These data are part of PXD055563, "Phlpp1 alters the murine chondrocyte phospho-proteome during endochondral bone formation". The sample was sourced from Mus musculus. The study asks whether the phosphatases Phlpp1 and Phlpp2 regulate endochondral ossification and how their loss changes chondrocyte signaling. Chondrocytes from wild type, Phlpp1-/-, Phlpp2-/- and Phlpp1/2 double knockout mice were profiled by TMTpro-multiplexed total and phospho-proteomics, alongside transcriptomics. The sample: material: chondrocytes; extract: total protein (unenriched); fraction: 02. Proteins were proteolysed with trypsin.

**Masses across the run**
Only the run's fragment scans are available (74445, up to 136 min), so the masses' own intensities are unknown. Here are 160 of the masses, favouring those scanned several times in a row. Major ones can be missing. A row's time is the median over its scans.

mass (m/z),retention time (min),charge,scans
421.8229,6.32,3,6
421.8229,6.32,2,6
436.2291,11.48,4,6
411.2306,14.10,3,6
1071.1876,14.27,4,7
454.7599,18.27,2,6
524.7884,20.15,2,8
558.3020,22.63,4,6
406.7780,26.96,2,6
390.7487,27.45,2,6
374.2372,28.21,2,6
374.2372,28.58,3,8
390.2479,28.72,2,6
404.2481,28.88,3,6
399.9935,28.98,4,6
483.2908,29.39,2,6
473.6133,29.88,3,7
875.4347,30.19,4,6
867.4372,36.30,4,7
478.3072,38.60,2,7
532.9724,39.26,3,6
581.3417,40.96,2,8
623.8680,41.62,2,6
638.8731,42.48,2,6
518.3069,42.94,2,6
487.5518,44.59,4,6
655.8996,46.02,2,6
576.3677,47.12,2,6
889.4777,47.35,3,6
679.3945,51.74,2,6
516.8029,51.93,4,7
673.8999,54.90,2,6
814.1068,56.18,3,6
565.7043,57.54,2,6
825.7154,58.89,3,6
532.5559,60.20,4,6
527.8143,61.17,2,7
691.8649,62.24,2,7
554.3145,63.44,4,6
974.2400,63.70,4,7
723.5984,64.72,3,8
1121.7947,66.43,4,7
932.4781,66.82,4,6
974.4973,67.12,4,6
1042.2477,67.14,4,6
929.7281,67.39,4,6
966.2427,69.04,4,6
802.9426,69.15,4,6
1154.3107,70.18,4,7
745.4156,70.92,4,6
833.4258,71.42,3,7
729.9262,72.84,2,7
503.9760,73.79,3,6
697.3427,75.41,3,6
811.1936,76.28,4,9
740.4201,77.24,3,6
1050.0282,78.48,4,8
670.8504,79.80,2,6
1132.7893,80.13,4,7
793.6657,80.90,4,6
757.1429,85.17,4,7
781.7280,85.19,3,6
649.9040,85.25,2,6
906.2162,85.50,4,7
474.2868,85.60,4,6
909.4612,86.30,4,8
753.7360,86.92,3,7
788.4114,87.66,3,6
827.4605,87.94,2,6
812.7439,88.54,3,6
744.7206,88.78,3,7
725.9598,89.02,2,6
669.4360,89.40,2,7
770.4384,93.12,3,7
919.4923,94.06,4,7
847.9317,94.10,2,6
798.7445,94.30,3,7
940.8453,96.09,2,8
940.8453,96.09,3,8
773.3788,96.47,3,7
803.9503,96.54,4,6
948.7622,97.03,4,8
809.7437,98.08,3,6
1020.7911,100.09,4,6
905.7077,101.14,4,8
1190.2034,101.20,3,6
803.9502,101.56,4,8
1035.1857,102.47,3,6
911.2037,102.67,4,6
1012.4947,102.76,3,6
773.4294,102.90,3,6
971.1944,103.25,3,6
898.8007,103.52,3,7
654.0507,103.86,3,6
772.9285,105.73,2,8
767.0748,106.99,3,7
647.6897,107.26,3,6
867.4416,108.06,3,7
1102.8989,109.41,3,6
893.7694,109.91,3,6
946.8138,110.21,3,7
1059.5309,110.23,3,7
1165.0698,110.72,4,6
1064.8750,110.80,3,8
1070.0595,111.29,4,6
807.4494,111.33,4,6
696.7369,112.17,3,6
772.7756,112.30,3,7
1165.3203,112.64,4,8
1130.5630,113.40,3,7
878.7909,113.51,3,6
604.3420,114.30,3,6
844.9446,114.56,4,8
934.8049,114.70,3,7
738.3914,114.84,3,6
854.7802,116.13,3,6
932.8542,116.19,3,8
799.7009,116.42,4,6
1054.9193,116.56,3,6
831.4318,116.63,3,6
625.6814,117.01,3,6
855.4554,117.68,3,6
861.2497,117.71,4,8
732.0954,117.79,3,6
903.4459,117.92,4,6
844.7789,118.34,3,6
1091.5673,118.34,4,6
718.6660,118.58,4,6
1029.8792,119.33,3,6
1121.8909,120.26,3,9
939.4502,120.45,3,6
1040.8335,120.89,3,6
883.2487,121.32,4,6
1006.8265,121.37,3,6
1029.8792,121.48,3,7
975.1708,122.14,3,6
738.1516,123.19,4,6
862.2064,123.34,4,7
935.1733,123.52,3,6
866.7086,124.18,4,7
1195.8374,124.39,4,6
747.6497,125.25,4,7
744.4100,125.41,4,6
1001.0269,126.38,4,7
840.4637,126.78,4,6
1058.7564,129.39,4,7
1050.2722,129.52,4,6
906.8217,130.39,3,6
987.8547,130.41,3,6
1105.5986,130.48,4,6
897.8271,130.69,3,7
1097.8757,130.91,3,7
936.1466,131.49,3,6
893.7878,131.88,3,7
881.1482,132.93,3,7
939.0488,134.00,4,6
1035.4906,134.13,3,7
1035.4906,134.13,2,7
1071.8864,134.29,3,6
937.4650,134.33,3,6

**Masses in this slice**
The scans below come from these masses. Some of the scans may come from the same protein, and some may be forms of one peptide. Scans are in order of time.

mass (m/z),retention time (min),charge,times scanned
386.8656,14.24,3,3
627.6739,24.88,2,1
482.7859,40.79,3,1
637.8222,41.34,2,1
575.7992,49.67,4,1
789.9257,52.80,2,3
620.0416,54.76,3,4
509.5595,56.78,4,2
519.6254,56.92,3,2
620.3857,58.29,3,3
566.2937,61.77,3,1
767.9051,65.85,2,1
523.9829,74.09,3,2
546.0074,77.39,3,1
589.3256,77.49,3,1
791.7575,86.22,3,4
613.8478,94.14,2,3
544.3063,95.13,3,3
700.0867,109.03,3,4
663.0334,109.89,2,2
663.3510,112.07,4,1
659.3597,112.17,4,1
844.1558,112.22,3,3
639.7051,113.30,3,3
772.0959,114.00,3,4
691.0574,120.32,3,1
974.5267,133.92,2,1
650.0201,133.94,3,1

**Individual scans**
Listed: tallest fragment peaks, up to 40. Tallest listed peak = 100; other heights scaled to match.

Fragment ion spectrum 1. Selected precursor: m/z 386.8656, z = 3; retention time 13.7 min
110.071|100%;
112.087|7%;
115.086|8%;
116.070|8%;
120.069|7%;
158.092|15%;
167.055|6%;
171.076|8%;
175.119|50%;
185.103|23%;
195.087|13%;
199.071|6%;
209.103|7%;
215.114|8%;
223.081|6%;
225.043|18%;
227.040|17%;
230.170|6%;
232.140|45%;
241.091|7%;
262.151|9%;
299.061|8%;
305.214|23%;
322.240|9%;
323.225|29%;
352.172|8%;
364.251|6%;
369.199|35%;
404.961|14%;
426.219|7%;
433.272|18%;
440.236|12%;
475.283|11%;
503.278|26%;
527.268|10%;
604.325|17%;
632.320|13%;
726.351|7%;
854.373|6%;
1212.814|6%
Proposed peptides:
- (tmtpro)-Q(-nh3)SETGHGR [40%]
Annotated peaks: immonium H at 110.071, immonium R-NH3 at 112.087, y1-NH3 at 158.092, y1 at 175.119, y3 2+ at 185.103, int(GH) at 195.087, y2-NH3 at 215.114, y2 at 232.140, intact tag at 305.214, y3-NH3 at 352.172, y3 at 369.199, y4 at 426.219, a2 at 475.283, b2 at 503.278, y5 at 527.268, a3 at 604.325, b3 at 632.320

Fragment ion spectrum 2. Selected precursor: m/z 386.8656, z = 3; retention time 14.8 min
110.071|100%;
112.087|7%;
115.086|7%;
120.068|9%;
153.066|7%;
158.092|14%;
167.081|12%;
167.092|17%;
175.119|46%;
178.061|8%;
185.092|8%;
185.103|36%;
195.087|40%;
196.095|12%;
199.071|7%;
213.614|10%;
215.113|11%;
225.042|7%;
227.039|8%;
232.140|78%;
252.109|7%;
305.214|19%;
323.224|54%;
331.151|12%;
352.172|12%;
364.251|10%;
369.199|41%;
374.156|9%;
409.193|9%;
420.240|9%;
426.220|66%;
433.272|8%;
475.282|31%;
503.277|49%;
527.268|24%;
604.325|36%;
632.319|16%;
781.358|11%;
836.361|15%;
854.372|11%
Proposed peptides:
- (tmtpro)-Q(-nh3)SETGHGR [55%]
Annotated peaks: immonium H at 110.071, immonium R-NH3 at 112.087, y1-NH3 at 158.092, int(GH-CO) at 167.092, y1 at 175.119, y3 2+ at 185.103, int(GH) at 195.087, y4 2+ at 213.614, y2-NH3 at 215.113, y2 at 232.140, int(GHG) at 252.109, intact tag at 305.214, y3-NH3 at 352.172, y3 at 369.199, y4-NH3 at 409.193, y4 at 426.220, a2 at 475.282, b2 at 503.277, y5 at 527.268, a3 at 604.325, b3 at 632.319

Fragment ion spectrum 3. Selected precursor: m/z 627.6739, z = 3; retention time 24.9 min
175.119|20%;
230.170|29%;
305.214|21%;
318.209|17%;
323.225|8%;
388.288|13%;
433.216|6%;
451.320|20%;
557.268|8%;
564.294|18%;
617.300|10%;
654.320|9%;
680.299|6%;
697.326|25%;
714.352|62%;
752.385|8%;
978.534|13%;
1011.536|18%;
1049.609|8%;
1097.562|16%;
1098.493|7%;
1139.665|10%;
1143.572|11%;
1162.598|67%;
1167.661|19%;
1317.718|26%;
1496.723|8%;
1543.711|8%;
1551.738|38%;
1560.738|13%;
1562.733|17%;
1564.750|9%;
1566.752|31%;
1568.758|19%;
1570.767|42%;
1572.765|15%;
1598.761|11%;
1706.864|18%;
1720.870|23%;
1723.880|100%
Proposed peptides:
- (tmtpro)-SGN(deam)GGGK(tmtpro)PPSGSNR [85%]
Annotated peaks: y1 at 175.119, intact tag at 305.214, y4 at 433.216, b3 at 564.294, y6 at 617.300, y7-NH3 at 697.326, y7 at 714.352, a7 at 1139.665, b7 at 1167.661, y11 at 1317.718

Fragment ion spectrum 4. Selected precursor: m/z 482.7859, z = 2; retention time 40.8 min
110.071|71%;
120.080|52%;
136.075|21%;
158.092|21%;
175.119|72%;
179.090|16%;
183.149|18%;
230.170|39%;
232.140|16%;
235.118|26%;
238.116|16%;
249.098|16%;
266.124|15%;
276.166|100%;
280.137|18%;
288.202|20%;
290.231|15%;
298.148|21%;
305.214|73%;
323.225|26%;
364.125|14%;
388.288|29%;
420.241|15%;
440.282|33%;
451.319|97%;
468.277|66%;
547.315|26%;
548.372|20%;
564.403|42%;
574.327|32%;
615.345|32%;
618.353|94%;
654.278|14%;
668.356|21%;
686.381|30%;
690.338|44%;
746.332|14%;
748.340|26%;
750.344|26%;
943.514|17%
Proposed peptides: no peptide assigned

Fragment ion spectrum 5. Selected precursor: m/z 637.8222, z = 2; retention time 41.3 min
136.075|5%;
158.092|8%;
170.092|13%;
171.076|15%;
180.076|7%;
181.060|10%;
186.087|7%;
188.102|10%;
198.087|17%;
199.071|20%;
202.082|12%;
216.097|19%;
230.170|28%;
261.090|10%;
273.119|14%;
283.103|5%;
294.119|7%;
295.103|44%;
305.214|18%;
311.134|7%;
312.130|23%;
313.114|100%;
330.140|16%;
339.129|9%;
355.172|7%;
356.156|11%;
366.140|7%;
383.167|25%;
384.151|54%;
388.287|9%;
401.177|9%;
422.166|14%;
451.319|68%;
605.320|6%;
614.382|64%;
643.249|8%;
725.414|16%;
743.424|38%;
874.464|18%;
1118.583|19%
Proposed peptides:
- QSNAMEYK(tmtpro) [99%]
Annotated peaks: immonium Y at 136.075, int(NA-CO) at 158.092, int(NA) at 186.087, a2 at 188.102, b2-H2O at 198.087, b2-NH3 at 199.071, int(SN) at 202.082, b2 at 216.097, int(ME) at 261.090, int(SNA) at 273.119, intact tag at 305.214, b3-H2O at 312.130, b3-NH3 at 313.114, b3 at 330.140, b4-H2O at 383.167, b4-NH3 at 384.151, b4 at 401.177, y1 at 451.319, y2 at 614.382, b6-H2O at 643.249, y3-H2O at 725.414, y3 at 743.424, y4 at 874.464

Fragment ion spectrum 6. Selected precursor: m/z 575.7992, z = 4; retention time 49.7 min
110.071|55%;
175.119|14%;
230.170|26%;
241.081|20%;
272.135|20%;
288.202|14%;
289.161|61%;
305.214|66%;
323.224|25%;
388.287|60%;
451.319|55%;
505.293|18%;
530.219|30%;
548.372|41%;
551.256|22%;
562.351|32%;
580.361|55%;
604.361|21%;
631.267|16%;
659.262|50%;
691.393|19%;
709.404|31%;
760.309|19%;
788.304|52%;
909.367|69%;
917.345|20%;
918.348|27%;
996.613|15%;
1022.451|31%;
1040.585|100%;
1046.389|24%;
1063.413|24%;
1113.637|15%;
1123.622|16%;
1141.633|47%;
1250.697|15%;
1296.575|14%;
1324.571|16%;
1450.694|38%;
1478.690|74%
Proposed peptides:
- RDEEEEEEK(tmtpro)LEEK(tmtpro) [99%]
Annotated peaks: b2 at 272.135, intact tag at 305.214, y1 at 451.319, b4 at 530.219, y2-H2O at 562.351, y2 at 580.361, a5 at 631.267, b5 at 659.262, y3-H2O at 691.393, y3 at 709.404, a6 at 760.309, b6 at 788.304, b7 at 917.345, b8 at 1046.389, a9 at 1450.694, b9 at 1478.690

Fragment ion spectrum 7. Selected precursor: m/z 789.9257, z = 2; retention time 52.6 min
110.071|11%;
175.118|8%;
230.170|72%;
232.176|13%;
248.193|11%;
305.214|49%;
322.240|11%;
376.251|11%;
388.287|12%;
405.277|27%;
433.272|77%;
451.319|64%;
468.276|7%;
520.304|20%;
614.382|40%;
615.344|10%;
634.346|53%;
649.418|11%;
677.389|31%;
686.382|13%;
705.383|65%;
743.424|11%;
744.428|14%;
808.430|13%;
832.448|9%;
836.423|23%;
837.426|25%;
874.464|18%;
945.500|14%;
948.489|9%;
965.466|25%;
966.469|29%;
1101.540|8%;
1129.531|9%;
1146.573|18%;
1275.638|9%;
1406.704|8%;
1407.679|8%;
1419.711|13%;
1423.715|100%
Compared with scan 5, the neutral mass is about 304.21 Da heavier. Shared peaks include that scan's y1, y2, y3 and y4. Shifted by that mass: scan 5's b2 to 520.304, b3 to 634.346, b4 to 705.383.
Proposed peptides:
- (tmtpro)-QSNAMEYK(tmtpro) [99%]
Annotated peaks: intact tag at 305.214, a1 at 405.277, b1 at 433.272, y1 at 451.319, b2 at 520.304, y2 at 614.382, b3 at 634.346, a4 at 677.389, b4 at 705.383, y3 at 743.424, a5 at 808.430, b5 at 836.423, b5 13C at 837.426, y4 at 874.464, y5 at 945.500, b6 at 965.466, b6 13C at 966.469, y7 at 1146.573

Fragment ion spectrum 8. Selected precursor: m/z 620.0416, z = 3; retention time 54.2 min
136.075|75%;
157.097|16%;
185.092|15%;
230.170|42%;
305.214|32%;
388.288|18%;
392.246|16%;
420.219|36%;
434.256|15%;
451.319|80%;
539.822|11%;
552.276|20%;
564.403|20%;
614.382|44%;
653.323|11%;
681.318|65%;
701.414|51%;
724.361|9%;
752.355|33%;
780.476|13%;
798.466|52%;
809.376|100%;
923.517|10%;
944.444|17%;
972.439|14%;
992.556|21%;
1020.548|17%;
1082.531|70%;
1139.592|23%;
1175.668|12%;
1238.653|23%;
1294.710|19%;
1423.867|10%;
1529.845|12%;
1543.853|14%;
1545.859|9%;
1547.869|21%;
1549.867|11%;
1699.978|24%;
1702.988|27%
Proposed peptides:
- (tmtpro)-EK(tmtpro)PDTDIK(tmtpro) [99%]
Annotated peaks: intact tag at 305.214, b1 at 434.256, y1 at 451.319, b4 2+ at 539.822, y2 at 564.403, y4 at 780.476, y6 at 992.556, b6 at 1294.710
Probable co-eluting peptide: (tmtpro)-SC(cam)EAGYSPSYK(tmtpro)/3 at m/z 619.65, with b2 at 552.276, y2 at 614.382, b3 at 681.318, y3 at 701.414, b4 at 752.355, y4 at 798.466, b5 at 809.376, b6 at 972.439

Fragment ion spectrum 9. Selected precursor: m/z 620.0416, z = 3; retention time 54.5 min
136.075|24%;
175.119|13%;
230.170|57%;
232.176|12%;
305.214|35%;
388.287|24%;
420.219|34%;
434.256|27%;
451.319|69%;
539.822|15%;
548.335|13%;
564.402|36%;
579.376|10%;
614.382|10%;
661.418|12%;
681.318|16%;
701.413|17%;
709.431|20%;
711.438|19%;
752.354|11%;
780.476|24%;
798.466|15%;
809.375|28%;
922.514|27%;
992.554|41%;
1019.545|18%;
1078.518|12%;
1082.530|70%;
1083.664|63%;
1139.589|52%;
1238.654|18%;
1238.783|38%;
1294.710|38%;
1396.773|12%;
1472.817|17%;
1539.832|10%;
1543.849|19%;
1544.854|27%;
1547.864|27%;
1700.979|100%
The same precursor as scan 8 and at about the same time. Recurring here: that scan's b1, b4 2+, b6, y1, y2, y4 and y6.
Proposed peptides:
- (tmtpro)-EK(tmtpro)PDTDIK(tmtpro) [99%]
Annotated peaks: intact tag at 305.214, b1 at 434.256, y1 at 451.319, b4 2+ at 539.822, y2 at 564.402, y3-H2O at 661.418, y4 at 780.476, y6 at 992.554, b6 at 1294.710
Probable co-eluting peptide: (tmtpro)-SC(cam)EAGYSPSYK(tmtpro)/3 at m/z 619.65, with y2 at 614.382, b3 at 681.318, y3 at 701.413, b4 at 752.354, y4 at 798.466, b5 at 809.375

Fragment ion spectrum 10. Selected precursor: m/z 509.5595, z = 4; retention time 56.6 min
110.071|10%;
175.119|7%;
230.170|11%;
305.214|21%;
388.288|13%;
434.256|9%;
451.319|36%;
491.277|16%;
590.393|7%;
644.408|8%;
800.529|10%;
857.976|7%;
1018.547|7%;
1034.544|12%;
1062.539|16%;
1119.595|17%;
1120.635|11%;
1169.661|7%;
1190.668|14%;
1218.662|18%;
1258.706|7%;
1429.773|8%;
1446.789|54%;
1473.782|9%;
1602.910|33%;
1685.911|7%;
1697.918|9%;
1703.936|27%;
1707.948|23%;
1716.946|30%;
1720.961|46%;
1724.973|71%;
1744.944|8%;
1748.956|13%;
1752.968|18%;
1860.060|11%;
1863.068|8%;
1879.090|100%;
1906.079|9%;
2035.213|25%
Proposed peptides:
- (tmtpro)-EGIREETVPLRK(tmtpro) [99%]
Annotated peaks: intact tag at 305.214, b1 at 434.256, y1 at 451.319, b2 at 491.277, y2-NH3 at 590.393, y4-NH3 at 800.529, b6 at 1018.547, b7 at 1119.595, a8 at 1190.668, b8 at 1218.662, precursor at 2035.213

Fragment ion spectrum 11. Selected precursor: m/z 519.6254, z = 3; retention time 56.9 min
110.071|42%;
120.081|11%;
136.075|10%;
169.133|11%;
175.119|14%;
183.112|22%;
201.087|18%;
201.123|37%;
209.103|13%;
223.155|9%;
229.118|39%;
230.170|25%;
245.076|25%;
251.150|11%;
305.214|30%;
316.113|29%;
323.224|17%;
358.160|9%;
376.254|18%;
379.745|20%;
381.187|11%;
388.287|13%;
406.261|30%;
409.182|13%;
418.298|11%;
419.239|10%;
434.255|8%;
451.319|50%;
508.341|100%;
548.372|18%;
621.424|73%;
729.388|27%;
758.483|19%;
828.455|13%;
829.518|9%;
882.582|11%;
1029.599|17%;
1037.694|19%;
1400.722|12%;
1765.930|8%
Proposed peptides:
- LDEAVAEAHLGK(tmtpro) [99%]
Annotated peaks: immonium H at 110.071, int(EA) at 201.087, a2 at 201.123, int(AH) at 209.103, int(HL-CO) at 223.155, b2 at 229.118, int(DE) at 245.076, int(HL) at 251.150, intact tag at 305.214, int(DEA) at 316.113, b3 at 358.160, y4 2+ at 379.745, int(AEAH) at 409.182, y1 at 451.319, y2 at 508.341, y3 at 621.424, y4 at 758.483, y5 at 829.518, y7 at 1029.599

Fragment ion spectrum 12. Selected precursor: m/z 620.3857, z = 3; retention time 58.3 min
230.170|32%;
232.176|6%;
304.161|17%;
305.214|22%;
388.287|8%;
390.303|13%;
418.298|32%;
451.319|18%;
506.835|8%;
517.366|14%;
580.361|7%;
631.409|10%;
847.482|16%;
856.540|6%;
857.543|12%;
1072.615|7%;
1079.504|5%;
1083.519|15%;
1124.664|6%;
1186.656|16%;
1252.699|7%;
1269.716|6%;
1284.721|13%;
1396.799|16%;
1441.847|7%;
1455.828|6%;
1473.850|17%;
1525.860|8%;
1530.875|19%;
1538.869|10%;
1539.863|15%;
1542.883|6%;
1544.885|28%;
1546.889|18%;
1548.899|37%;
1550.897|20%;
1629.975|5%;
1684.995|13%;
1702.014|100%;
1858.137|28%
Proposed peptides:
- (tmtpro)-LVNTDK(tmtpro)EK(tmtpro) [99%]
Annotated peaks: intact tag at 305.214, a1 at 390.303, b1 at 418.298, y1 at 451.319, y3 2+ at 506.835, b2 at 517.366, y2 at 580.361, b3 at 631.409, b5 at 847.482, y7 at 1441.847

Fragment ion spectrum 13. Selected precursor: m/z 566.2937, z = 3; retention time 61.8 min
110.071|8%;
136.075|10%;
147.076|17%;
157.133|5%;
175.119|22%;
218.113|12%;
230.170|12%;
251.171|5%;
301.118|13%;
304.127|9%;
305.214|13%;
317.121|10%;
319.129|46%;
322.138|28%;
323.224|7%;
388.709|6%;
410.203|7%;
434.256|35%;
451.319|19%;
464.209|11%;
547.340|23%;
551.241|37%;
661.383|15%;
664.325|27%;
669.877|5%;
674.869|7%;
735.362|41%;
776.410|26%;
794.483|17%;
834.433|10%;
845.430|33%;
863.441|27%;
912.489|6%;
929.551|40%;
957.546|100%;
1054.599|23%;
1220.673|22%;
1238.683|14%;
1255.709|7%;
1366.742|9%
Proposed peptides:
- (tmtpro)-ELNDSVALSSSDR [99%]
Annotated peaks: y1 at 175.119, intact tag at 305.214, b1 at 434.256, y4 at 464.209, b2 at 547.340, y5 at 551.241, b3 at 661.383, y6 at 664.325, y7 at 735.362, b4 at 776.410, y8 at 834.433, b5-H2O at 845.430, b5 at 863.441

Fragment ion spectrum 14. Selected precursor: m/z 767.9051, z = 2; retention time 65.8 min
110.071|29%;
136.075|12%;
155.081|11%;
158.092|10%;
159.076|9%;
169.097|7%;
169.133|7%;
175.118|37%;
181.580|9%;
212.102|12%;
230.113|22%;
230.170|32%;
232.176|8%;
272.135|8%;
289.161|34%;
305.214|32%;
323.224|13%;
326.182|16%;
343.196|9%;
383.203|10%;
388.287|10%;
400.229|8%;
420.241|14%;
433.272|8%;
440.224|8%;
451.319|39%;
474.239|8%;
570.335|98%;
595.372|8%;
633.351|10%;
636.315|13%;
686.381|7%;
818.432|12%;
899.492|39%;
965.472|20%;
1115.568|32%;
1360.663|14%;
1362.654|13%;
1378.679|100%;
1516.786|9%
Proposed peptides:
- (tmtpro)-DTDTLDLGGPAR [90%]
Annotated peaks: y1-NH3 at 158.092, y1 at 175.118, int(GGP) at 212.102, intact tag at 305.214, y3-NH3 at 326.182, y4-NH3 at 383.203, y4 at 400.229, b1 at 420.241, y5-NH3 at 440.224, y6 at 570.335, b3 at 636.315, y9 at 899.492, b6 at 965.472, y11 at 1115.568

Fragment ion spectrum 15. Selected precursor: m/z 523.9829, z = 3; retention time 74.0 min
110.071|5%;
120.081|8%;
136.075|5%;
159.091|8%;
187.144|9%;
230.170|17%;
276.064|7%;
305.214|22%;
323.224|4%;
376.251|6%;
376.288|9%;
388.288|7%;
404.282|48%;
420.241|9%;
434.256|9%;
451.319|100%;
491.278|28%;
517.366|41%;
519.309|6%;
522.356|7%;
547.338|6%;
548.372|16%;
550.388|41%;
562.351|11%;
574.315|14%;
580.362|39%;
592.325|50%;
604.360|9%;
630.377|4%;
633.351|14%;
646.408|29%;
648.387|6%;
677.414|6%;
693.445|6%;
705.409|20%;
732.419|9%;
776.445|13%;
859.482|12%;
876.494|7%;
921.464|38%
Proposed peptides:
- (tmtpro)-ADTIATIEK(tmtpro) [99%]
Annotated peaks: intact tag at 305.214, b1 at 376.251, y1 at 451.319, b2 at 491.278, y2-H2O at 562.351, b3-H2O at 574.315, y2 at 580.362, b3 at 592.325, a4 at 677.414, y3 at 693.445, b4 at 705.409, b5 at 776.445, b6-H2O at 859.482

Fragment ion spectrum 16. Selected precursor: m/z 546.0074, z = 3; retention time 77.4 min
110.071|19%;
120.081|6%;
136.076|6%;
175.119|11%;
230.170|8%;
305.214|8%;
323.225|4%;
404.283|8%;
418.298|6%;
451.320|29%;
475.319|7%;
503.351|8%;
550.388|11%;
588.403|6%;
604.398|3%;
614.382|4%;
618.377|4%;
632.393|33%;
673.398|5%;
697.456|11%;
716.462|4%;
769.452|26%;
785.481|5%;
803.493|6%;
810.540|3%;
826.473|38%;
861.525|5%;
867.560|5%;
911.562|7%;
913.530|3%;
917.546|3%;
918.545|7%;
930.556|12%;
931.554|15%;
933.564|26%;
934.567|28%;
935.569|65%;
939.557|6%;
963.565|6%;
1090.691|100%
Proposed peptides:
- (tmtpro)-VVEHGLFVK(tmtpro) [99%]
Annotated peaks: immonium H at 110.071, immonium F at 120.081, intact tag at 305.214, b1 at 404.283, y1 at 451.320, b2 at 503.351, y2 at 550.388, a3 at 604.398, b3-H2O at 614.382, b3 at 632.393, y3 at 697.456, b4 at 769.452, y4 at 810.540, b5 at 826.473, y5 at 867.560, a6 at 911.562, b6 at 939.557

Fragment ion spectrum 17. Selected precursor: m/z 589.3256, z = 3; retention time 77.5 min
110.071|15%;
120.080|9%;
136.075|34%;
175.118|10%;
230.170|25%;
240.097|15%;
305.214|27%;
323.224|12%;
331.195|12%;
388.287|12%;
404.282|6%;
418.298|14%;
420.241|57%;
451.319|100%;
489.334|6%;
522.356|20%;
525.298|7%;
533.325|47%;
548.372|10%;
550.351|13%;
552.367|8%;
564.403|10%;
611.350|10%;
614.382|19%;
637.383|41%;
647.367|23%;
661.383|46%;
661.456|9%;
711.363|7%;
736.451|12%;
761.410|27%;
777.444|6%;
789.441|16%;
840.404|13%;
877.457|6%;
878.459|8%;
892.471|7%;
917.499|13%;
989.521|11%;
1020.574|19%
Proposed peptides:
- (tmtpro)-DINNIDYYK(tmtpro) [99%]
Annotated peaks: immonium Y at 136.075, intact tag at 305.214, b1 at 420.241, y1 at 451.319, b2 at 533.325, y2 at 614.382, b3 at 647.367, b4 at 761.410, y3 at 777.444, y4 at 892.471, b6 at 989.521

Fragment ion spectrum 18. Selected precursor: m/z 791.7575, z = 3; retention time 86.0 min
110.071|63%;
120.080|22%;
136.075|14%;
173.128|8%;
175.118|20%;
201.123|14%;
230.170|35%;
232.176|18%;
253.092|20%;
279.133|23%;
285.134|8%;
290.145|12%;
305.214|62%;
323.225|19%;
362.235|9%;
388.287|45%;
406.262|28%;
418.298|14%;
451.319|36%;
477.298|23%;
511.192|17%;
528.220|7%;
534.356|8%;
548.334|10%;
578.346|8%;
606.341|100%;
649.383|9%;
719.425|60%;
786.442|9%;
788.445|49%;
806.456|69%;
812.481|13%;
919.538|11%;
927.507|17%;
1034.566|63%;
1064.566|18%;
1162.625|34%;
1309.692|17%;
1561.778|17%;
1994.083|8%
Proposed peptides:
- (tmtpro)-TAELSLDQFHDK(tmtpro)TPY [99%]
Annotated peaks: immonium H at 110.071, immonium F at 120.080, immonium Y at 136.075, int(LS-CO) at 173.128, int(LS) at 201.123, int(HD) at 253.092, y2 at 279.133, int(FH) at 285.134, intact tag at 305.214, b1 at 406.262, b2 at 477.298, int(DQFH) at 528.220, int(K(tmtpro)T) at 534.356, int(DK(tmtpro)) at 548.334, a3 at 578.346, b3 at 606.341, int(DK(tmtpro)T) at 649.383, b4 at 719.425, int(HDK(tmtpro)T) at 786.442, b5-H2O at 788.445, b5 at 806.456, y4 at 812.481, b6 at 919.538, y5 at 927.507, b7 at 1034.566, y6 at 1064.566, b8 at 1162.625, b9 at 1309.692, b11 at 1561.778, b12 at 1994.083

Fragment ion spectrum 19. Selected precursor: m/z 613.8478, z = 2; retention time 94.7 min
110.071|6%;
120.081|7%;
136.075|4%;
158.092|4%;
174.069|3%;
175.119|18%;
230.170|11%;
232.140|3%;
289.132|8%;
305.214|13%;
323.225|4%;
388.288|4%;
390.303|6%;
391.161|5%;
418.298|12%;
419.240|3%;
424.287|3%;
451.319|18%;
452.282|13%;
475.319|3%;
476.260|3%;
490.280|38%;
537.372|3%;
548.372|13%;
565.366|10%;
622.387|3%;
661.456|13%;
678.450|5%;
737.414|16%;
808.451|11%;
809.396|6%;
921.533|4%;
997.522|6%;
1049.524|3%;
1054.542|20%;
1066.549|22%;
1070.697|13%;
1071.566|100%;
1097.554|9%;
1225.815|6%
Proposed peptides:
- (tmtpro)-IGFDAIMR [99%]
Annotated peaks: immonium F at 120.081, y1-NH3 at 158.092, y1 at 175.119, y2-NH3 at 289.132, intact tag at 305.214, a1 at 390.303, int(GFDA) at 391.161, b1 at 418.298, y3 at 419.240, b2 at 475.319, y4 at 490.280, b3 at 622.387, b4 at 737.414, b5 at 808.451, y7 at 809.396, b6 at 921.533

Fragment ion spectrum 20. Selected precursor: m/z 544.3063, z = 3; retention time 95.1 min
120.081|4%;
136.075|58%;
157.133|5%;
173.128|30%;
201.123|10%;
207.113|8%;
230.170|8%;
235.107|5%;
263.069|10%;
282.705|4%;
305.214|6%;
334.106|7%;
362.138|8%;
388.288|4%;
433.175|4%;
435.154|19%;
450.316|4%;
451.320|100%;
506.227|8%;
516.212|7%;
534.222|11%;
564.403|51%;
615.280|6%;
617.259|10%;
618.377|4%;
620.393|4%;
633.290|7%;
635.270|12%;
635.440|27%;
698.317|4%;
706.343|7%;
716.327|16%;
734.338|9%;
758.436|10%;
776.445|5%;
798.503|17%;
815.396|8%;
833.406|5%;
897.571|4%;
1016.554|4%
Proposed peptides:
- TVTAM(ox)DVVYALK(tmtpro) [99%]
Annotated peaks: immonium Y at 136.075, a2 at 173.128, b2 at 201.123, int(YA-CO) at 207.113, int(YA) at 235.107, int(M(ox)D) at 263.069, y2 2+ at 282.705, intact tag at 305.214, int(AM(ox)D) at 334.106, int(M(ox)DV) at 362.138, int(AM(ox)DV) at 433.175, int(TAM(ox)D) at 435.154, y1 at 451.320, y2 at 564.403, b6-H2O at 617.259, b6 at 635.270, y3 at 635.440, a7 at 706.343, b7-H2O at 716.327, b7 at 734.338, y4 at 798.503, b8-H2O at 815.396, b8 at 833.406, y5 at 897.571

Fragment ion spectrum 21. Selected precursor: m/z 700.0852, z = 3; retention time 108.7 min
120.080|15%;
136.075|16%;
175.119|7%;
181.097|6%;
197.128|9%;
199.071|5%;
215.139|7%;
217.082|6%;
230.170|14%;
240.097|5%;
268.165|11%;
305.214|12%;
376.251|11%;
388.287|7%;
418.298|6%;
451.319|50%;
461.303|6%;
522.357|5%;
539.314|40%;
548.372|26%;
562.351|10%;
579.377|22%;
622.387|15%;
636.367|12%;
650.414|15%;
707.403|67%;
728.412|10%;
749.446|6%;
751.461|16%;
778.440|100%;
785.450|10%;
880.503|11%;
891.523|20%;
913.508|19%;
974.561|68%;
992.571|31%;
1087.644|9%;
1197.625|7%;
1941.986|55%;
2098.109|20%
Proposed peptides:
- (tmtpro)-AYPAAITILETAQK(tmtpro) [99%]
Annotated peaks: immonium Y at 136.075, int(IT-H2O) at 197.128, int(IT) at 215.139, intact tag at 305.214, b1 at 376.251, y1 at 451.319, b2 at 539.314, y2-NH3 at 562.351, y2 at 579.377, b3 at 636.367, y3 at 650.414, b4 at 707.403, y4 at 751.461, b5 at 778.440, y5 at 880.503, b6 at 891.523, b7-H2O at 974.561, b7 at 992.571, b8-H2O at 1087.644

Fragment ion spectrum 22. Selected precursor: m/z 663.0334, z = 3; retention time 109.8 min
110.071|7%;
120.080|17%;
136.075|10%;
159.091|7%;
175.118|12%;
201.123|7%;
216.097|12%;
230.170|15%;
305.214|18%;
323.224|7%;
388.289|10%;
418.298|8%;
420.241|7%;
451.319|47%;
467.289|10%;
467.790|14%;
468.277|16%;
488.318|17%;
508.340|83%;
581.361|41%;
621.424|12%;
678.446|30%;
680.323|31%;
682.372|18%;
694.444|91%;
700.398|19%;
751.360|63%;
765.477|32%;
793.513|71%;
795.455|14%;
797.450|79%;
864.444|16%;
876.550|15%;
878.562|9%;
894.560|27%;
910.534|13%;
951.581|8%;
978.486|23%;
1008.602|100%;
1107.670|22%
Proposed peptides:
- (tmtpro)-DMEALNVLPPDVLTR [99%]
Annotated peaks: y1 at 175.118, intact tag at 305.214, b1 at 420.241, y4 at 488.318, b3 at 680.323, y6 at 700.398, b4 at 751.360, y7 at 797.450, b5 at 864.444, y8 at 910.534, b6 at 978.486

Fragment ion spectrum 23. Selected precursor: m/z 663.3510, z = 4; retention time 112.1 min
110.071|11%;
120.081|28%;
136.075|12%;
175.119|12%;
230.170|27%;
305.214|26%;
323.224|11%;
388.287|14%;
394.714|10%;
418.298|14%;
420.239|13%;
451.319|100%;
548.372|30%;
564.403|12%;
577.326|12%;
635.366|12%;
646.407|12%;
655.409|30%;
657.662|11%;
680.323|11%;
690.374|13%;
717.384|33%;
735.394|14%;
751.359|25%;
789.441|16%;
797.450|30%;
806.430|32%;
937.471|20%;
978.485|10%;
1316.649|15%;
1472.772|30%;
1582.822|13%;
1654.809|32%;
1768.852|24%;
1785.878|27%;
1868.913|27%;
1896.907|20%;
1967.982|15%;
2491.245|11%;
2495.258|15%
Proposed peptides:
- (tmtpro)-AGGSASAMLQPLLDNQVGFK(tmtpro) and a calcium ion in place of two protons (+37.947 Da), position not fixed by the fragments [90%]
Annotated peaks: immonium F at 120.081, intact tag at 305.214, y1 at 451.319, b4 at 577.326, y3 at 655.409, b6-H2O at 717.384, b6 at 735.394, b7 at 806.430, b8 at 937.471, y10 at 1472.772, y11-H2O at 1582.822, b14 at 1654.809, b15 at 1768.852, a16 at 1868.913, b16 at 1896.907

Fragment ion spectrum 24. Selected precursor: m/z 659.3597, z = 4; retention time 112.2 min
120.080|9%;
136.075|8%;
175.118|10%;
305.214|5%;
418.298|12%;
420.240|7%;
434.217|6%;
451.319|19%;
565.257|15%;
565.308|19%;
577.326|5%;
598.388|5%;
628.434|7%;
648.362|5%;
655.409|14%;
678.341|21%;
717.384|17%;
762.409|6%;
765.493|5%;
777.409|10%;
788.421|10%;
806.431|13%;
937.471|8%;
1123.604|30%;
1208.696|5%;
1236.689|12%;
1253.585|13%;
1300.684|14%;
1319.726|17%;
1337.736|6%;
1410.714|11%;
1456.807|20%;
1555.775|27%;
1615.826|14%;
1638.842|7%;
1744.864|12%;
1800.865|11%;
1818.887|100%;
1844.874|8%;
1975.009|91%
Proposed peptides:
- (tmtpro)-AGGSASAMLQPLLDNQVGFK(tmtpro) plus a sodium ion in place of a proton (+21.982 Da), site not determined [40%]
Annotated peaks: immonium F at 120.080, intact tag at 305.214, y1 at 451.319, b4 at 577.326, y2 at 598.388, b5 at 648.362, y3 at 655.409, b6-H2O at 717.384, b7-H2O at 788.421, b7 at 806.431, b8 at 937.471, y10 at 1456.807, b14 at 1638.842

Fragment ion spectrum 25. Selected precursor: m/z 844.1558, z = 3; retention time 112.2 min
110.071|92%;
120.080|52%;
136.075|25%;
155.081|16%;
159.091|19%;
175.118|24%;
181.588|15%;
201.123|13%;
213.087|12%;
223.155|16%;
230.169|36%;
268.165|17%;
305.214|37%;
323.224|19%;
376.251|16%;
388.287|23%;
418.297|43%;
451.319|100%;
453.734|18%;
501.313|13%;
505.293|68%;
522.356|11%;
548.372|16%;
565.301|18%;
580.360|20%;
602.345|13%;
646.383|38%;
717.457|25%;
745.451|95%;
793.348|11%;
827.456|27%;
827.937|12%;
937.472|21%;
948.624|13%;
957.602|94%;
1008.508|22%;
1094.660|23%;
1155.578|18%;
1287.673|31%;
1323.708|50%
Proposed peptides:
- (tmtpro)-IGNGVVIHLPGLFEEAEK(tmtpro) [90%]
Annotated peaks: immonium H at 110.071, immonium F at 120.080, int(PG) at 155.081, int(LPG) at 268.165, intact tag at 305.214, b1 at 418.297, y1 at 451.319, y2 at 580.360, b4 at 646.383, a5 at 717.457, b5 at 745.451, b7 at 957.602, b8 at 1094.660, y9 at 1323.708

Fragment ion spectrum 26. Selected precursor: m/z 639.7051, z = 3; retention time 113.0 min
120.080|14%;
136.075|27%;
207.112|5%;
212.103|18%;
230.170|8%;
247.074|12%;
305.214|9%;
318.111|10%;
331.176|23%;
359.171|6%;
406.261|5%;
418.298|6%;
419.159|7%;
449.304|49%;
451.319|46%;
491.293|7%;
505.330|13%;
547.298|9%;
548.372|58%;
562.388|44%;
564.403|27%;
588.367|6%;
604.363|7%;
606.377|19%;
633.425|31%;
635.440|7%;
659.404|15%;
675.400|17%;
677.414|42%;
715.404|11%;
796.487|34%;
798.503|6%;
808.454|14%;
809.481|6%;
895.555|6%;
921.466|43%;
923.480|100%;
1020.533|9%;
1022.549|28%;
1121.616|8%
Proposed peptides: unidentified

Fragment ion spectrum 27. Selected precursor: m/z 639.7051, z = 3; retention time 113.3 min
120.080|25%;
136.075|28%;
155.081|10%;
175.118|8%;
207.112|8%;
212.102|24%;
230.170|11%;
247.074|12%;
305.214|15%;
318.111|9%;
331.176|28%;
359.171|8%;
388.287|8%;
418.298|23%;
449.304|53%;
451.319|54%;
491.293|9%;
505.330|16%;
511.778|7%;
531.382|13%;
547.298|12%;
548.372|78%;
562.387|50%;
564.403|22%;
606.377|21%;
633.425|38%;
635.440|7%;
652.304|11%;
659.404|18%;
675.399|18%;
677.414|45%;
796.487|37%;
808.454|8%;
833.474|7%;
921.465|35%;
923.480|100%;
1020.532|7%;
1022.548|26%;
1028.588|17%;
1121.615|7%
Proposed peptides: unidentified

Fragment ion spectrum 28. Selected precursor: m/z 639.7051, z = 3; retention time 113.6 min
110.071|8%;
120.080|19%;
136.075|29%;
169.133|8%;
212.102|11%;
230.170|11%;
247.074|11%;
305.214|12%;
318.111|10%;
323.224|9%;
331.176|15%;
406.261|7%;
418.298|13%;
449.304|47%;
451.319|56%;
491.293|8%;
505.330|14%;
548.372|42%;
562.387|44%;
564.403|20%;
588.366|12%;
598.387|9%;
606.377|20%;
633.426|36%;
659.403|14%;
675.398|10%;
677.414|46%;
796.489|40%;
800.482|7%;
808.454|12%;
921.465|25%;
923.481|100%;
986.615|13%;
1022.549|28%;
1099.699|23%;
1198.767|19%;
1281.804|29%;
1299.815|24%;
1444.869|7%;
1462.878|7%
Relative to scan 20, the neutral mass is about 286.20 Da heavier. Recurring here: scan 20's y1 and y2. Shifted by that mass: scan 20's b6 to 921.465.
Proposed peptides:
- (tmtpro)-TVTAM(ox)D(-h2o)VVYALK(tmtpro) [90%]
Annotated peaks: immonium Y at 136.075, intact tag at 305.214, b1 at 406.261, y1 at 451.319, b2 at 505.330, y2 at 564.403, b3-H2O at 588.366, b3 at 606.377, b4-H2O at 659.403, b4 at 677.414, b6 at 921.465

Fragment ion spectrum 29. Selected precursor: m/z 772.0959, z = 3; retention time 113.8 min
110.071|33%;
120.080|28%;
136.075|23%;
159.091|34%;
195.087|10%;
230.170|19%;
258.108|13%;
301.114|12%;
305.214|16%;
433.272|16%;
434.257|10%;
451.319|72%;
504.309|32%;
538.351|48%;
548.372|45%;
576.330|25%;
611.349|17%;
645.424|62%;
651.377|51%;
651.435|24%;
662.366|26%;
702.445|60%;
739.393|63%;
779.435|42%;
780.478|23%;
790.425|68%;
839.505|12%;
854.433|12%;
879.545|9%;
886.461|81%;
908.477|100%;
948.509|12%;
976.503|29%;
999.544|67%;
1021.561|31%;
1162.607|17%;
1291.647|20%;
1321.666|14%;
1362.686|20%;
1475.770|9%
Proposed peptides:
- (tmtpro)-DGVYFLYEALHGPPK(tmtpro) [99%]
Annotated peaks: immonium H at 110.071, immonium F at 120.080, immonium Y at 136.075, int(HG) at 195.087, intact tag at 305.214, y1 at 451.319, y2 at 548.372, b3 at 576.330, y3 at 645.424, y4 at 702.445, b4 at 739.393, y11-H2O 2+ at 779.435, y5 at 839.505, b5 at 886.461, b6 at 999.544, b7 at 1162.607, b8 at 1291.647, b9 at 1362.686, b10 at 1475.770

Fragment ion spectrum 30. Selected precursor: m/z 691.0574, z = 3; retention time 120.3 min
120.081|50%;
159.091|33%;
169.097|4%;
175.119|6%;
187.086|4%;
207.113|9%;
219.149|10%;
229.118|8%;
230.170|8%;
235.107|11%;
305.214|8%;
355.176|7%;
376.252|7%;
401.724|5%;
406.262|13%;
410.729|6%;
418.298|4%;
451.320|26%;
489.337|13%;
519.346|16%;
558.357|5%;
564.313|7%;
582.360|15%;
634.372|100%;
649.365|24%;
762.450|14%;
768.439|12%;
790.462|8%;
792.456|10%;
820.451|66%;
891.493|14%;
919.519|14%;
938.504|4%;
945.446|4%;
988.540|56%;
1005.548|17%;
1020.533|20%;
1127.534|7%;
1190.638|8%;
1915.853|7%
Proposed peptides:
- (tmtpro)-AIC(cam)IEEIGIWMK(tmtpro) [99%]
Annotated peaks: immonium W at 159.091, intact tag at 305.214, b1 at 376.252, y1 at 451.320, b2 at 489.337, y2 at 582.360, b3 at 649.365, b4 at 762.450, y3 at 768.439, b5 at 891.493, b6 at 1020.533, b8 at 1190.638

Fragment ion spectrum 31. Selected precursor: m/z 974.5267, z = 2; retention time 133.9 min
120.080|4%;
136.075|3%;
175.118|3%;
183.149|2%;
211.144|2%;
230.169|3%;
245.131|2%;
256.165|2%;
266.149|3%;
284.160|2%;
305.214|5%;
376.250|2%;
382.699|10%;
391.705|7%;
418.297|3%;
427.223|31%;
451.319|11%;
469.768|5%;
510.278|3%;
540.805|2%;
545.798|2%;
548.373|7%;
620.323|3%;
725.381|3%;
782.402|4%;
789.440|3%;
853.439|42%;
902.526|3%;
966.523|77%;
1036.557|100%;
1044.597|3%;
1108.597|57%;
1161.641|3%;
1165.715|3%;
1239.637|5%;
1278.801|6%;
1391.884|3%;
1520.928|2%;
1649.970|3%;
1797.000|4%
Proposed peptides:
- (tmtpro)-AM(ox)TTGAIAAMLSTILY [90%]
Annotated peaks: immonium Y at 136.075, int(ML) at 245.131, int(AIA) at 256.165, intact tag at 305.214, b1 at 376.250, b4 at 725.381, b5 at 782.402, b6-CH4SO at 789.440, b6 at 853.439, b7-CH4SO at 902.526, b7 at 966.523, b9-CH4SO at 1044.597, b9 at 1108.597, b10 at 1239.637

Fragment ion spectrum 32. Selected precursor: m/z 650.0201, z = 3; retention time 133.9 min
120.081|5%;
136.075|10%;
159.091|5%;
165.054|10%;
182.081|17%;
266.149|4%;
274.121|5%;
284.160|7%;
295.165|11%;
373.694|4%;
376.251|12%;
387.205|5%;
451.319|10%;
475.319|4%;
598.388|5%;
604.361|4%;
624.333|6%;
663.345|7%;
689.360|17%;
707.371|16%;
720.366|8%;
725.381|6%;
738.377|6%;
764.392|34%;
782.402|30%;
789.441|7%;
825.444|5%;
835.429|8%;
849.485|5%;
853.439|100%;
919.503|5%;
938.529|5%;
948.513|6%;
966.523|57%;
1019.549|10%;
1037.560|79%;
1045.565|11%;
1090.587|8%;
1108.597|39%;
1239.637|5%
The same neutral mass as scan 31, in a different charge state and at about the same time. Recurring here: scan 31's b1, b4, b5, b6, b7, b9 and b10.
Proposed peptides:
- (tmtpro)-AM(ox)TTGAIAAMLSTILY [99%]
Annotated peaks: immonium Y at 136.075, y1 at 182.081, int(AAM) at 274.121, y2 at 295.165, b1 at 376.251, int(IAAM) at 387.205, b3 at 624.333, b4-H2O at 707.371, b4 at 725.381, b5-H2O at 764.392, b5 at 782.402, b6-CH4SO at 789.441, a6 at 825.444, b6-H2O at 835.429, b6 at 853.439, a7 at 938.529, b7-H2O at 948.513, b7 at 966.523, b8-H2O at 1019.549, b8 at 1037.560, b9-H2O at 1090.587, b9 at 1108.597, b10 at 1239.637

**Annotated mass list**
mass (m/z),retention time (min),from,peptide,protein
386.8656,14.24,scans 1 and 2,(tmtpro)-Q(-nh3)SETGHGR (uncertain),"Slc26a2, if the peptide is right"
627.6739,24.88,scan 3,(tmtpro)-SGN(deam)GGGK(tmtpro)PPSGSNR,Stag2
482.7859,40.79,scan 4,not assigned,-
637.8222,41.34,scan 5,QSNAMEYK(tmtpro),Canx
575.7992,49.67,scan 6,RDEEEEEEK(tmtpro)LEEK(tmtpro),Canx
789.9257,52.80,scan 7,(tmtpro)-QSNAMEYK(tmtpro),Canx
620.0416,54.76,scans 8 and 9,(tmtpro)-EK(tmtpro)PDTDIK(tmtpro),Slc26a2
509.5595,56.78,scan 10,(tmtpro)-EGIREETVPLRK(tmtpro),Psmb1
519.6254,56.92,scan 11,LDEAVAEAHLGK(tmtpro),Ahcy
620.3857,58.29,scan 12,(tmtpro)-LVNTDK(tmtpro)EK(tmtpro),Sec24d
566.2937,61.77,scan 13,(tmtpro)-ELNDSVALSSSDR,Nup155
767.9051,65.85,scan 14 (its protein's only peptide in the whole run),(tmtpro)-DTDTLDLGGPAR,Dhx16 (rests on one peptide)
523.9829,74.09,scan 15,(tmtpro)-ADTIATIEK(tmtpro),Usp4
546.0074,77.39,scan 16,(tmtpro)-VVEHGLFVK(tmtpro),Usp4
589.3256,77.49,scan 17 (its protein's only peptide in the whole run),(tmtpro)-DINNIDYYK(tmtpro),Fgfr2 (rests on one peptide)
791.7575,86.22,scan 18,(tmtpro)-TAELSLDQFHDK(tmtpro)TPY,Canx
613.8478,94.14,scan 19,(tmtpro)-IGFDAIMR,Sec24d
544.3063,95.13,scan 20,TVTAM(ox)DVVYALK(tmtpro),H4c1
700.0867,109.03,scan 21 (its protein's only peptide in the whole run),(tmtpro)-AYPAAITILETAQK(tmtpro),Ubr5 (rests on one peptide)
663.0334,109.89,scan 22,(tmtpro)-DMEALNVLPPDVLTR,Cars1
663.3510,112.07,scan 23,(tmtpro)-AGGSASAMLQPLLDNQVGFK(tmtpro) with a calcium ion in place of two protons (+37.947 Da); the site is not settled,Psmb1
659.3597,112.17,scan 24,"(tmtpro)-AGGSASAMLQPLLDNQVGFK(tmtpro) plus a sodium ion in place of a proton (+21.982 Da), site not determined (only a guess)","Psmb1, if the peptide is right"
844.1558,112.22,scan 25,(tmtpro)-IGNGVVIHLPGLFEEAEK(tmtpro),Adss2 (or a close relative)
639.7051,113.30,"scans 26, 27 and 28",(tmtpro)-TVTAM(ox)D(-h2o)VVYALK(tmtpro),H4c1
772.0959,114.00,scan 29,(tmtpro)-DGVYFLYEALHGPPK(tmtpro),Adss2
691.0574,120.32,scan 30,(tmtpro)-AIC(cam)IEEIGIWMK(tmtpro),Stag2
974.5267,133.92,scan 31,(tmtpro)-AM(ox)TTGAIAAMLSTILY,Psmb1
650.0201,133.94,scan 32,(tmtpro)-AM(ox)TTGAIAAMLSTILY,Psmb1

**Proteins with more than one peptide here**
- Scans 3 and 30: 2 peptides of Cohesin subunit SA-2 (Stag2, O35638). These scans cover residues 56-69 and 306-317 of its 1231 residues.
- Scans 5, 6, 7 and 18: 3 peptides of Calnexin (Canx, P35564). These scans cover residues 172-186, 509-516 and 538-550 of its 591 residues.
- Scans 10, 23, 31 and 32: 3 peptides of Proteasome subunit beta type-1 (Psmb1, O09061). These scans cover residues 109-124, 164-183 and 228-239 of its 240 residues. Scan 24 may belong here too.
- Scans 12 and 19: 2 peptides of SEC24 homolog D, COPII coat complex component (Sec24d, Q6NXL1). These scans cover residues 601-608 and 685-692 of its 1032 residues.
- Scans 15 and 16: 2 peptides of Ubiquitin carboxyl-terminal hydrolase 4 (Usp4, P35123). These scans cover residues 121-129 and 159-167 of its 962 residues.
- Scans 25 and 29: 2 peptides of Adenylosuccinate synthetase isozyme 2 (Adss2, P46664). These scans cover residues 95-112 and 233-247 of its 456 residues. 1 of the peptides could also come from a close relative.